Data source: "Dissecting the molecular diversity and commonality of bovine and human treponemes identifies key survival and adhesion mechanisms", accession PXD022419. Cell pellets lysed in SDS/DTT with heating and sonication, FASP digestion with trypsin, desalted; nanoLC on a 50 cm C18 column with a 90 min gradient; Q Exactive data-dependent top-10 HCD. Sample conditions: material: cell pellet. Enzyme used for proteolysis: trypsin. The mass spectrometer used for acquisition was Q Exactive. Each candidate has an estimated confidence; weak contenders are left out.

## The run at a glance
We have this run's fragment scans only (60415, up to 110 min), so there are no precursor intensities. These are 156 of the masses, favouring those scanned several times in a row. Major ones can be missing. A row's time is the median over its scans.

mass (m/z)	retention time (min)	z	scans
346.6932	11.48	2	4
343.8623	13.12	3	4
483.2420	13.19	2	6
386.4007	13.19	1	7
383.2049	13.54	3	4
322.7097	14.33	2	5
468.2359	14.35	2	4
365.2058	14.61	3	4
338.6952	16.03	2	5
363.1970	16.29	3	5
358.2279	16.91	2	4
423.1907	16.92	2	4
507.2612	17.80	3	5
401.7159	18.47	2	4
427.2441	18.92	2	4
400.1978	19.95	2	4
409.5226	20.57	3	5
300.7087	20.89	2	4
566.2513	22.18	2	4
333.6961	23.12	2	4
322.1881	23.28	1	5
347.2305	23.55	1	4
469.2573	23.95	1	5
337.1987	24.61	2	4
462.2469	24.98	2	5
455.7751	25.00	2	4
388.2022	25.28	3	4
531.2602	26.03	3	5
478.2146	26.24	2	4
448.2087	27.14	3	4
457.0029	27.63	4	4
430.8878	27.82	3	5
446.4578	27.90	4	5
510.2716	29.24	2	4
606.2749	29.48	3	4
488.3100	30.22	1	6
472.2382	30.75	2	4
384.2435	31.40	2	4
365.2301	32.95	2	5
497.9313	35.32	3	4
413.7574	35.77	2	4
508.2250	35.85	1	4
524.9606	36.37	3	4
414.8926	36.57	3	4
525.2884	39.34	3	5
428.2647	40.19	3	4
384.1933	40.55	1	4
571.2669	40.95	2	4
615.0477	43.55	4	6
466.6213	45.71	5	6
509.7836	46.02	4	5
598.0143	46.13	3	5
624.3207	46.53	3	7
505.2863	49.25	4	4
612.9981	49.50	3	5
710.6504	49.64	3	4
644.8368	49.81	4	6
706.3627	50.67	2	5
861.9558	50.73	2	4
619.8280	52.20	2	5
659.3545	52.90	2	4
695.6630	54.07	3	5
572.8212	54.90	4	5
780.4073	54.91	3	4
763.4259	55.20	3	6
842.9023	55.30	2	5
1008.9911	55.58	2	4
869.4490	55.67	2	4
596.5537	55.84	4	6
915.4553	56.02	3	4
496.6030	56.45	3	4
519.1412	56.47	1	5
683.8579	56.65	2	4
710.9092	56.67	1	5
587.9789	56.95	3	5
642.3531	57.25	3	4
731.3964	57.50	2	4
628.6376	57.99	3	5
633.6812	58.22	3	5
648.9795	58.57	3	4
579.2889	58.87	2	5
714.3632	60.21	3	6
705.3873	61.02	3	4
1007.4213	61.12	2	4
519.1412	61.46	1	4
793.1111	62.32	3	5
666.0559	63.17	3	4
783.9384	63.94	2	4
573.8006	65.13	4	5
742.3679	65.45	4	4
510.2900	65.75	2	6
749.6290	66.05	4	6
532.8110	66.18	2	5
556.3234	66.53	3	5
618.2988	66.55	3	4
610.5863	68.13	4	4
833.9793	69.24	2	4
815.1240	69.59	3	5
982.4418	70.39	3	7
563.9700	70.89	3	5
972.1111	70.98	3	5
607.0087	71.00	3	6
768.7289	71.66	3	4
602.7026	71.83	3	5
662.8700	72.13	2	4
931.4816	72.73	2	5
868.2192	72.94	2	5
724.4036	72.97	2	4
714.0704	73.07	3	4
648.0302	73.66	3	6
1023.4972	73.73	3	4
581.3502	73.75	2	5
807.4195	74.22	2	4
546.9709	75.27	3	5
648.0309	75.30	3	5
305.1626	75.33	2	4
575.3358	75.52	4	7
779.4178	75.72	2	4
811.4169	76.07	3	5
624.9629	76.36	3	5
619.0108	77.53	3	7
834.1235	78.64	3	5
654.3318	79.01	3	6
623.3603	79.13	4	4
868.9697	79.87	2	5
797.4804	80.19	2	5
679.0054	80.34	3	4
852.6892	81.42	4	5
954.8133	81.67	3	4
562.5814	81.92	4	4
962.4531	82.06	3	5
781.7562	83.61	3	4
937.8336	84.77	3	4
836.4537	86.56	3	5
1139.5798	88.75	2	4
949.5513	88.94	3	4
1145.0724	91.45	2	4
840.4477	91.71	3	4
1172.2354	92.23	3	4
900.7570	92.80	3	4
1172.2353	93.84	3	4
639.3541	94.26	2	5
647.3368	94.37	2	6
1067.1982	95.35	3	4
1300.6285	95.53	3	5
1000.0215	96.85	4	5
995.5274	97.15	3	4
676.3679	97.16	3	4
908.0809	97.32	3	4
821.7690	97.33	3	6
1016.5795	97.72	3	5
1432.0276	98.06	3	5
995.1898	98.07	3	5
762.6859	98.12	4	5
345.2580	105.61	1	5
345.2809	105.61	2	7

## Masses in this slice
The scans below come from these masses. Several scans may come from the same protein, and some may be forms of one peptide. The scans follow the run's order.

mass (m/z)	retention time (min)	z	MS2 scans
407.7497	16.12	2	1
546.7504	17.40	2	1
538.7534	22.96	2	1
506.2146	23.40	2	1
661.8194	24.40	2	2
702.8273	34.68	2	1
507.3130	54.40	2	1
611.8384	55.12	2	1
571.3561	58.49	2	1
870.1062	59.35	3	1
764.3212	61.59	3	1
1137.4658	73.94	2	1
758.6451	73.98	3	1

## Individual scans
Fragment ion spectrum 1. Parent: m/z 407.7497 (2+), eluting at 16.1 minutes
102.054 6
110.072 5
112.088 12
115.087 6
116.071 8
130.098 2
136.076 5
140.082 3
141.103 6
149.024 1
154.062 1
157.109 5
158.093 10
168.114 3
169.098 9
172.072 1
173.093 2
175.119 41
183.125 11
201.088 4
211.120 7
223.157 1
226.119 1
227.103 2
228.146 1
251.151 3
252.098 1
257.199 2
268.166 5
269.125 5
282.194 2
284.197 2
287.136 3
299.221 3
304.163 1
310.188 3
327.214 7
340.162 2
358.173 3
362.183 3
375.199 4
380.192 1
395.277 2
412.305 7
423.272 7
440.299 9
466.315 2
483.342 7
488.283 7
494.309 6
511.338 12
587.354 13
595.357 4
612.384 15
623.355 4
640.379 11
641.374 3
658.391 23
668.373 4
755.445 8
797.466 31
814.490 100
Assignment: RAVIAER, 0.99
Interpreted peaks:
y1: 175.12
y2: 304.16
y3: 375.20
y4: 488.28
y5: 587.35
y6: 658.39
b2: 228.15
b3: 327.21
b4: 440.30
b5: 511.34
b6: 640.38
y1-H2O: 157.11
y1-NH3: 158.09
y2-NH3: 287.14
y3-NH3: 358.17
b2-NH3: 211.12
b3-NH3: 310.19
b4-NH3: 423.27
b5-NH3: 494.31
b6-NH3: 623.36
a3: 299.22
a4: 412.31
a5: 483.34
a6: 612.38
precursor: 814.49
AVI internal: 284.20
Imm-E: 102.05
Imm-R-NH3: 112.09

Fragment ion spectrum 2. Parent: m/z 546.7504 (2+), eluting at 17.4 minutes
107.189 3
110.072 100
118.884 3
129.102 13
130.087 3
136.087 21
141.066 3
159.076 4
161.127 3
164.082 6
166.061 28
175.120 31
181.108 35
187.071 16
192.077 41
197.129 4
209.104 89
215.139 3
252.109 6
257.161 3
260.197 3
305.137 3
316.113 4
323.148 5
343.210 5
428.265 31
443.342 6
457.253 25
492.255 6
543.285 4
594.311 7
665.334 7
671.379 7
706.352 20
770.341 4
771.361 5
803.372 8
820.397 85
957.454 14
Assignment: AHNYDM(+15.99)AVR, 0.99
Interpreted peaks:
y1: 175.12
y4: 492.26
y6: 770.34
b2: 209.10
b3: 323.15
y2-NH3: 257.16
y4-CH4SO: 428.27
y6-CH4SO: 706.35
y7-CH4SO: 820.40
y8-CH4SO: 957.45
b3-H2O: 305.14
a2: 181.11
HN internal: 252.11
Imm-H: 110.07

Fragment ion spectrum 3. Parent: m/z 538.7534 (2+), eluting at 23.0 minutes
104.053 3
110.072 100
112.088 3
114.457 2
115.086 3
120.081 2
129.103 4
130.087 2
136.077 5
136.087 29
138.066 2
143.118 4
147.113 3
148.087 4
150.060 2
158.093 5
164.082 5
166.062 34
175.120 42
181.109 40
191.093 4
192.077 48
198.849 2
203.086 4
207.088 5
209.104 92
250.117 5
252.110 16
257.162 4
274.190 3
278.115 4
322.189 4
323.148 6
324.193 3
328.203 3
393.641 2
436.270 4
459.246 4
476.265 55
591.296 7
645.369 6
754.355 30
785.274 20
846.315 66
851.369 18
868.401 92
Compared with scan 2, this peptide measures about 15.99 Da lighter. Recurring here: that scan's b2, b3 and y1. Shifted by that mass: scan 2's y4 to 476.27, y6 to 754.36.
Assignment: AHNYDMAVR, 0.99
Interpreted peaks:
y1: 175.12
y2: 274.19
y4: 476.27
y5: 591.30
y6: 754.36
y7: 868.40
b2: 209.10
b3: 323.15
y1-NH3: 158.09
y2-NH3: 257.16
y3-NH3: 328.20
y4-NH3: 459.25
y7-NH3: 851.37
b2-H2O: 191.09
a2: 181.11
MA internal: 203.09
NY-CO internal: 250.12
HN internal: 252.11
NY internal: 278.12
Imm-M: 104.05
Imm-H: 110.07
Imm-R-NH3: 112.09
Imm-Y: 136.08

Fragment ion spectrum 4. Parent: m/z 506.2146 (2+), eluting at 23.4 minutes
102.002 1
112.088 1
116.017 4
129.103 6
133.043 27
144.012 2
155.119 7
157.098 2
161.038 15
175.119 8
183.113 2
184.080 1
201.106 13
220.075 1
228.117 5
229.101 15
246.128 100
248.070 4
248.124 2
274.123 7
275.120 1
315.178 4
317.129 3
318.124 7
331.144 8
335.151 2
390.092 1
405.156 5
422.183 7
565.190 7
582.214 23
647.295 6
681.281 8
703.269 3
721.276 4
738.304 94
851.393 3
Assignment: C(+57.02)IGVC(+57.02)SC(+57.02)R, 0.99
Interpreted peaks:
y1: 175.12
y2: 335.15
y3: 422.18
y4: 582.21
y5: 681.28
y6: 738.30
y7: 851.39
b2: 274.12
b3: 331.14
y2-NH3: 318.12
y3-NH3: 405.16
y4-NH3: 565.19
y6-NH3: 721.28
a1: 133.04
a2: 246.13
GV-CO internal: 129.10
GV internal: 157.10
C(+57.02)S-CO internal: 220.08
C(+57.02)S internal: 248.07
GVC(+57.02) internal: 317.13
Imm-R-NH3: 112.09

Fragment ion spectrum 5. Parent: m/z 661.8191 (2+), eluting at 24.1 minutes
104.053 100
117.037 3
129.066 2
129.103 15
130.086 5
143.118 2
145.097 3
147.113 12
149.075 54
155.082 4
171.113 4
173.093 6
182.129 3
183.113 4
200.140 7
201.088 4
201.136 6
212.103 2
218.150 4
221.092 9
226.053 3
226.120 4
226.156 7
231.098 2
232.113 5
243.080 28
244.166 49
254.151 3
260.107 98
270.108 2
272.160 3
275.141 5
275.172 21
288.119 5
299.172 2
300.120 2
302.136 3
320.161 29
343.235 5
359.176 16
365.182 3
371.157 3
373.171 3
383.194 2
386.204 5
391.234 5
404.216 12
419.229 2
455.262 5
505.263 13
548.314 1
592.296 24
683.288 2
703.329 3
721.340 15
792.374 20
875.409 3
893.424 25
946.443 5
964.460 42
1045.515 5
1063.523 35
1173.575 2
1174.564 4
Assignment: MQVATAESTEGAK, 0.99
Interpreted peaks:
y1: 147.11
y2: 218.15
y3: 275.17
y4: 404.22
y5: 505.26
y6: 592.30
y7: 721.34
y8: 792.37
y9: 893.42
y10: 964.46
y11: 1063.52
b2: 260.11
b3: 359.18
y1-H2O: 129.10
y1-NH3: 130.09
y2-H2O: 200.14
y4-H2O: 386.20
y7-H2O: 703.33
y9-H2O: 875.41
y10-H2O: 946.44
y11-H2O: 1045.52
y12-H2O: 1173.58
y12-NH3: 1174.56
b2-NH3: 243.08
a2: 232.11
GA internal: 129.07
VA-CO internal: 143.12
AT-CO internal: 145.10
AT-H2O internal: 155.08
VA internal: 171.11
AT internal: 173.09
AE internal: 201.09
TE internal: 231.10
VAT-H2O internal: 254.15
AES-H2O internal: 270.11
VAT internal: 272.16
AES internal: 288.12
QVA internal: 299.17
TAE internal: 302.14
ATAE internal: 373.17
Imm-M: 104.05

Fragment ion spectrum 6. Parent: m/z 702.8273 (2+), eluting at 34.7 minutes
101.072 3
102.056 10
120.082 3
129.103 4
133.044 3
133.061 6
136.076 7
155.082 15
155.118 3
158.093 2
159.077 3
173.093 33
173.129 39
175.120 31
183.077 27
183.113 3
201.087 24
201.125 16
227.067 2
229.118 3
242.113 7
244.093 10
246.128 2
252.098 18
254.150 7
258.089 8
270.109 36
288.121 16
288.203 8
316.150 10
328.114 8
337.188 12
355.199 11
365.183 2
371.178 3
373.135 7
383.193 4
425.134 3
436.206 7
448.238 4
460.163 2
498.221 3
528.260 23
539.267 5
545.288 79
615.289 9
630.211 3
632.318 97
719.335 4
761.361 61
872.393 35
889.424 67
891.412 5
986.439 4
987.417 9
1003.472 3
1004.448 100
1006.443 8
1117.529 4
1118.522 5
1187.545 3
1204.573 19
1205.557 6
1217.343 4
Assignment: EASLDQESPC(+57.02)IR, 0.99
Interpreted peaks:
y1: 175.12
y2: 288.20
y3: 448.24
y4: 545.29
y5: 632.32
y6: 761.36
y7: 889.42
y8: 1004.45
y9: 1117.53
y10: 1204.57
b2: 201.09
b3: 288.12
y1-NH3: 158.09
y4-NH3: 528.26
y5-NH3: 615.29
y7-NH3: 872.39
y7-H2O++: 436.21
y8-H2O: 986.44
y8-NH3: 987.42
y10-NH3: 1187.55
b2-H2O: 183.08
b3-H2O: 270.11
b4-H2O: 383.19
b5-H2O: 498.22
a1: 102.06
a2: 173.09
AS internal: 159.08
SL-CO internal: 173.13
SL-H2O internal: 183.11
SL internal: 201.13
LD internal: 229.12
DQ internal: 244.09
PC(+57.02) internal: 258.09
SLD internal: 316.15
PC(+57.02)I internal: 371.18
DQE internal: 373.14
Imm-Q: 101.07
Imm-C(cam): 133.04
y9 isotope: 1118.52

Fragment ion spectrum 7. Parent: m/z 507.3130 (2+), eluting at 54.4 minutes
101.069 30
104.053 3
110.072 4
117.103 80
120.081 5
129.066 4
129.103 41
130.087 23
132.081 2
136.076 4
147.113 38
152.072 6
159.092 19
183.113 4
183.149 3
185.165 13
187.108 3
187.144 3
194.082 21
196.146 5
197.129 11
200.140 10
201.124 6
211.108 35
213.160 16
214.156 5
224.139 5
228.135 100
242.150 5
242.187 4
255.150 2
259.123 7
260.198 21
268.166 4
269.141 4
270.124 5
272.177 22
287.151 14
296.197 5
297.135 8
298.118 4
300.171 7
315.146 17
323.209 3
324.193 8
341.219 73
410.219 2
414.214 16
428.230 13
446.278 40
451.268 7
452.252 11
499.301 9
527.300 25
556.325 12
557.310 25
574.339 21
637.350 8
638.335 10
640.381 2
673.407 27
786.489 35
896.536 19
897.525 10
Assignment: VQLVQWIK, 0.99
Interpreted peaks:
y1: 147.11
y2: 260.20
y3: 446.28
y4: 574.34
y5: 673.41
y6: 786.49
b2: 228.14
b3: 341.22
y1-H2O: 129.10
y1-NH3: 130.09
y2-H2O: 242.19
y4-H2O: 556.33
y4-NH3: 557.31
y7-NH3: 897.53
b2-NH3: 211.11
b3-H2O: 323.21
b3-NH3: 324.19
a2: 200.14
LV-CO internal: 185.17
LV internal: 213.16
QL-CO internal: 214.16
QL internal: 242.15
WI-CO internal: 272.18
QW-CO internal: 287.15
WI internal: 300.17
QW internal: 315.15
VQW internal: 414.21
QWI internal: 428.23
LVQW internal: 527.30
Imm-W: 159.09

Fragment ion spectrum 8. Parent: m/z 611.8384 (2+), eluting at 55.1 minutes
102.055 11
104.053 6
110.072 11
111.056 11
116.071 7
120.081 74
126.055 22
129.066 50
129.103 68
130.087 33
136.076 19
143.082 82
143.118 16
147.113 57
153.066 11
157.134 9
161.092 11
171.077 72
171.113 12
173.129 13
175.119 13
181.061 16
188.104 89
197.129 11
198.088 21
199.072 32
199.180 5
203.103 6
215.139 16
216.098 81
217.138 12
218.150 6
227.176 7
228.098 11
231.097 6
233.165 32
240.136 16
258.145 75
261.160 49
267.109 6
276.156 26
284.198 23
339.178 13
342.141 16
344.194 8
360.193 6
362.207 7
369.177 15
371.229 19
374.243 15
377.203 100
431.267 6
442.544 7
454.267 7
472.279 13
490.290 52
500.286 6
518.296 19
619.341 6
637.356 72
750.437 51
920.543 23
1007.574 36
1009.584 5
Assignment: NTSGILFLTEK, 0.99
Interpreted peaks:
y1: 147.11
y2: 276.16
y3: 377.20
y4: 490.29
y5: 637.36
y6: 750.44
y8: 920.54
y9: 1007.57
b2: 216.10
y1-H2O: 129.10
y1-NH3: 130.09
y2-H2O: 258.15
y4-H2O: 472.28
y5-H2O: 619.34
b2-H2O: 198.09
b2-NH3: 199.07
b4-H2O: 342.14
a2: 188.10
GI-CO internal: 143.12
GI internal: 171.11
LT-H2O internal: 197.13
IL-CO internal: 199.18
TE-CO internal: 203.10
LT internal: 215.14
IL internal: 227.18
TE internal: 231.10
LF-CO internal: 233.17
LF internal: 261.16
GIL internal: 284.20
FLT internal: 362.21
SGIL internal: 371.23
ILF internal: 374.24
GILF internal: 431.27
Imm-E: 102.06
Imm-F: 120.08

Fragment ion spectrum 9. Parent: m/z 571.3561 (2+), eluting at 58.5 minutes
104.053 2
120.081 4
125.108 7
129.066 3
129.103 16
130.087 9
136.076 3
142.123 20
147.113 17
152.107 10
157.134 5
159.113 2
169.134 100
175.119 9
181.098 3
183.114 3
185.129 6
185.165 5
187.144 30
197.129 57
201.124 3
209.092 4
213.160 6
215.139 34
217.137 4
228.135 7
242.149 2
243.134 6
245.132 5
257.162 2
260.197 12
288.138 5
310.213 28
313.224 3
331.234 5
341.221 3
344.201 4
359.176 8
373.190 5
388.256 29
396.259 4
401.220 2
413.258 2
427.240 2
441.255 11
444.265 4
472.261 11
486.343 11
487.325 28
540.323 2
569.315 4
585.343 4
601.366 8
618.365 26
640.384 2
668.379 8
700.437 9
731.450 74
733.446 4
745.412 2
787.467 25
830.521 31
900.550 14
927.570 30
Assignment: LTPVLMVGALK, 0.99
Interpreted peaks:
y1: 147.11
y2: 260.20
y3: 331.23
y4: 388.26
y5: 487.33
y6: 618.37
y7: 731.45
y8: 830.52
y9: 927.57
b2: 215.14
y1-H2O: 129.10
y1-NH3: 130.09
y3-H2O: 313.22
b2-H2O: 197.13
a2: 187.14
GA internal: 129.07
AL-CO internal: 157.13
AL internal: 185.13
VL-CO internal: 185.17
VL internal: 213.16
LM-CO internal: 217.14
VGA internal: 228.14
GAL internal: 242.15
LM internal: 245.13
MVG internal: 288.14
PVL internal: 310.21
VGAL internal: 341.22
VLM internal: 344.20
MVGA internal: 359.18
LMVG internal: 401.22
PVLM internal: 441.26
PVLMV internal: 540.32
Imm-M: 104.05
Another precursor seems to contribute: EIISVDLVVR/2 at m/z 571.84, with y1 175.12, b2 243.13, y4 486.34, y5 601.37, y6 700.44, y7 787.47, y8 900.55

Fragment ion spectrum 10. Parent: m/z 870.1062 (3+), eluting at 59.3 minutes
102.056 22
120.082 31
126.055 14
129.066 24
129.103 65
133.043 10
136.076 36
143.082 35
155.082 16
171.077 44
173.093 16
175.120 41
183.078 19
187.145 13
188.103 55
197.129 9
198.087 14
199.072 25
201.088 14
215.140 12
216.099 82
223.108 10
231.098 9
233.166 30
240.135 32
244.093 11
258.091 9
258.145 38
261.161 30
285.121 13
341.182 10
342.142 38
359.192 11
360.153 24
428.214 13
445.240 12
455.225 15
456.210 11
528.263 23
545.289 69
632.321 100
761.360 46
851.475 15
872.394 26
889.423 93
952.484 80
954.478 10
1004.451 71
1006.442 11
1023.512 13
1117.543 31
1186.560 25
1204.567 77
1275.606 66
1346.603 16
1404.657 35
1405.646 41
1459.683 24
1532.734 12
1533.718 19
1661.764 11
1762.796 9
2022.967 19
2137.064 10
Compared with scan 6, this peptide measures about 1203.66 Da heavier. Recurring here: scan 6's y1, y4, y5, y6, y7, y8, y9 and y10.
Assignment: NTSGILFLTEKEASLDQESPC(+57.02)IR, 0.99
Interpreted peaks:
y1: 175.12
y4: 545.29
y5: 632.32
y6: 761.36
y7: 889.42
y8: 1004.45
y9: 1117.54
y10: 1204.57
y11: 1275.61
y12: 1404.66
y13: 1532.73
b2: 216.10
b4: 360.15
y4-NH3: 528.26
y7-NH3: 872.39
y10-H2O: 1186.56
b2-H2O: 198.09
b2-NH3: 199.07
b3-H2O: 285.12
b4-H2O: 342.14
b5-H2O: 455.23
b5-NH3: 456.21
b19-H2O++: 1023.51
a2: 188.10
EA-CO internal: 173.09
EA-H2O internal: 183.08
LT-CO internal: 187.15
LT-H2O internal: 197.13
EA internal: 201.09
LT internal: 215.14
TE internal: 231.10
LF-CO internal: 233.17
EK-H2O internal: 240.14
DQ internal: 244.09
PC(+57.02) internal: 258.09
EK internal: 258.15
LF internal: 261.16
TEK-H2O internal: 341.18
TEK internal: 359.19
Imm-E: 102.06
Imm-F: 120.08
Imm-C(cam): 133.04

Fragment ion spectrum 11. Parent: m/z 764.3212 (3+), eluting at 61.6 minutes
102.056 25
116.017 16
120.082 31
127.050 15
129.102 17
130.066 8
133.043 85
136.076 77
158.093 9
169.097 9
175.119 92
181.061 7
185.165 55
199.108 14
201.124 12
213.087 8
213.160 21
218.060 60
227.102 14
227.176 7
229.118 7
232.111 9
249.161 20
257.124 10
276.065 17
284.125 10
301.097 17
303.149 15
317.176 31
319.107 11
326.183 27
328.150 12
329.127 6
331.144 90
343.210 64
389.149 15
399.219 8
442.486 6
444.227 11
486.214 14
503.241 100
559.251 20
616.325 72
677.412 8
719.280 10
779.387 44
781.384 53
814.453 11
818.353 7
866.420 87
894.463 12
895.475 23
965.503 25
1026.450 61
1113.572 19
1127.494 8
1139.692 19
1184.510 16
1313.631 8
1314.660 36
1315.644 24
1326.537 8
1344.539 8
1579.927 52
Assignment: C(+57.02)GLLDC(+57.02)VEC(+57.02)GTC(+57.02)SYIC(+57.02)PAR, 0.99
Interpreted peaks:
y1: 175.12
y3: 343.21
y4: 503.24
y5: 616.33
y6: 779.39
y7: 866.42
y8: 1026.45
y9: 1127.49
y10: 1184.51
y11: 1344.54
b2: 218.06
b3: 331.14
b4: 444.23
b5: 559.25
b6: 719.28
b7: 818.35
y1-NH3: 158.09
y3-NH3: 326.18
y4-NH3: 486.21
y11-H2O: 1326.54
a1: 133.04
a3: 303.15
PA internal: 169.10
LD-CO internal: 201.12
LL internal: 227.18
LD internal: 229.12
DC(+57.02) internal: 276.07
C(+57.02)GT-H2O internal: 301.10
C(+57.02)GT internal: 319.11
C(+57.02)PA internal: 329.13
LDC(+57.02) internal: 389.15
Imm-E: 102.06
Imm-Y: 136.08

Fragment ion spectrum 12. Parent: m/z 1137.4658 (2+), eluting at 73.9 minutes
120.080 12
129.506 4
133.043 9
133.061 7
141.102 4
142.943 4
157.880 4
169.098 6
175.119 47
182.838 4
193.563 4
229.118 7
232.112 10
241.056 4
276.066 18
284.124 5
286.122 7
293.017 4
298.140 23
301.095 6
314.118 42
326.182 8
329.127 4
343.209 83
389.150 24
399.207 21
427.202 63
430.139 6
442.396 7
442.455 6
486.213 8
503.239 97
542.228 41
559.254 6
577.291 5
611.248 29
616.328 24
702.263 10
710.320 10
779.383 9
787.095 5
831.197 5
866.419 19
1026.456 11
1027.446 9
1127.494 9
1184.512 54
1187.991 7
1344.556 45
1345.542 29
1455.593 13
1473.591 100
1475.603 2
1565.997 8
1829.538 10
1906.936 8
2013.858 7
Compared with scan 11, this peptide measures about 17.02 Da lighter. Recurring here: scan 11's y4, y5, y6, y7, y8, y9, y10 and y11. Shifted by that mass: that scan's b3 to 314.12, b4 to 427.20, b5 to 542.23, b6 to 702.26.
Assignment: C(+39.99)GLLDC(+57.02)VEC(+57.02)GTC(+57.02)SYIC(+57.02)PAR, 0.70
Interpreted peaks:
y1: 175.12
y3: 343.21
y4: 503.24
y5: 616.33
y6: 779.38
y7: 866.42
y8: 1026.46
y9: 1127.49
y10: 1184.51
y11: 1344.56
y12: 1473.59
b3: 314.12
b4: 427.20
b5: 542.23
b6: 702.26
y3-NH3: 326.18
y4-NH3: 486.21
y12-H2O: 1455.59
a3: 286.12
a4: 399.21
PA-CO internal: 141.10
PA internal: 169.10
LD internal: 229.12
DC(+57.02) internal: 276.07
C(+57.02)PA internal: 329.13
LDC(+57.02) internal: 389.15
Imm-C(cam): 133.04

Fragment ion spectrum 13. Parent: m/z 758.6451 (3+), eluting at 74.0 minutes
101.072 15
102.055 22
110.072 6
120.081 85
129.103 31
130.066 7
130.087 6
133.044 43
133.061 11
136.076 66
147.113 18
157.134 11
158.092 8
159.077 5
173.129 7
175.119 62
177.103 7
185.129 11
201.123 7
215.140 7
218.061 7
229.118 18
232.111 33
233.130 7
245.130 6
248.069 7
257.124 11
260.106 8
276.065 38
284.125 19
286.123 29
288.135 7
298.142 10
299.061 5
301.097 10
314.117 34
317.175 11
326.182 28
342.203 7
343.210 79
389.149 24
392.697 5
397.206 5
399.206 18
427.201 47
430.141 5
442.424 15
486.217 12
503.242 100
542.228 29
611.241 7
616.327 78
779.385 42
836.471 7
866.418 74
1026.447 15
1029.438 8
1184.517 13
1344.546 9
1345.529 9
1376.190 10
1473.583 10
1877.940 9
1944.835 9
Compared with scan 11, this peptide measures about 17.03 Da lighter. The peaks in common include scan 11's y3, y4, y5, y6, y7, y8, y10 and y11. Shifted by that mass: that scan's b3 to 314.12, b4 to 427.20, b5 to 542.23.
Assignment: C(+39.99)GLLDC(+57.02)VEC(+57.02)GTC(+57.02)SYIC(+57.02)PAR, 0.70
Interpreted peaks:
y1: 175.12
y3: 343.21
y4: 503.24
y5: 616.33
y6: 779.39
y7: 866.42
y8: 1026.45
y10: 1184.52
y11: 1344.55
y12: 1473.58
b3: 314.12
b4: 427.20
b5: 542.23
y1-NH3: 158.09
y3-NH3: 326.18
y4-NH3: 486.22
a3: 286.12
a4: 399.21
GT internal: 159.08
LD-CO internal: 201.12
C(+57.02)G internal: 218.06
LD internal: 229.12
C(+57.02)V-CO internal: 232.11
C(+57.02)S internal: 248.07
C(+57.02)V internal: 260.11
DC(+57.02) internal: 276.07
LLD internal: 342.20
LDC(+57.02) internal: 389.15
Imm-E: 102.06
Imm-C(cam): 133.04
Imm-Y: 136.08

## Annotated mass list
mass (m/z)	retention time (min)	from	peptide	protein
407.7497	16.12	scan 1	RAVIAER	rnfC
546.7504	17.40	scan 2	AHNYDM(+15.99)AVR	rnfC
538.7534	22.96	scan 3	AHNYDMAVR	rnfC
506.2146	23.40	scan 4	C(+57.02)IGVC(+57.02)SC(+57.02)R	rnfC
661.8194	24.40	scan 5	MQVATAESTEGAK	rnfC
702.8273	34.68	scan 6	EASLDQESPC(+57.02)IR	rnfC
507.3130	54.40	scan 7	VQLVQWIK	rnfC
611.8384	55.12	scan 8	NTSGILFLTEK	rnfC
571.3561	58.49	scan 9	LTPVLMVGALK	rnfC
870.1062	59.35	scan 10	NTSGILFLTEKEASLDQESPC(+57.02)IR	rnfC
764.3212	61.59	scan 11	C(+57.02)GLLDC(+57.02)VEC(+57.02)GTC(+57.02)SYIC(+57.02)PAR	rnfC
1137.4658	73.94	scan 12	C(+39.99)GLLDC(+57.02)VEC(+57.02)GTC(+57.02)SYIC(+57.02)PAR (uncertain)	rnfC, if the peptide is right
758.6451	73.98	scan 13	C(+39.99)GLLDC(+57.02)VEC(+57.02)GTC(+57.02)SYIC(+57.02)PAR (uncertain)	rnfC, if the peptide is right

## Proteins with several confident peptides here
- Scans 1, 2, 3, 4, 5, 6, 7, 8, 9, 10 and 11: 10 peptides of Ion-translocating oxidoreductase complex subunit C (rnfC, A0A0B7GX01, Treponema phagedenis). These scans cover residues 354-376, 380-434, 438-444 and 461-473 of its 473 residues. Scans 12 and 13 may belong here too.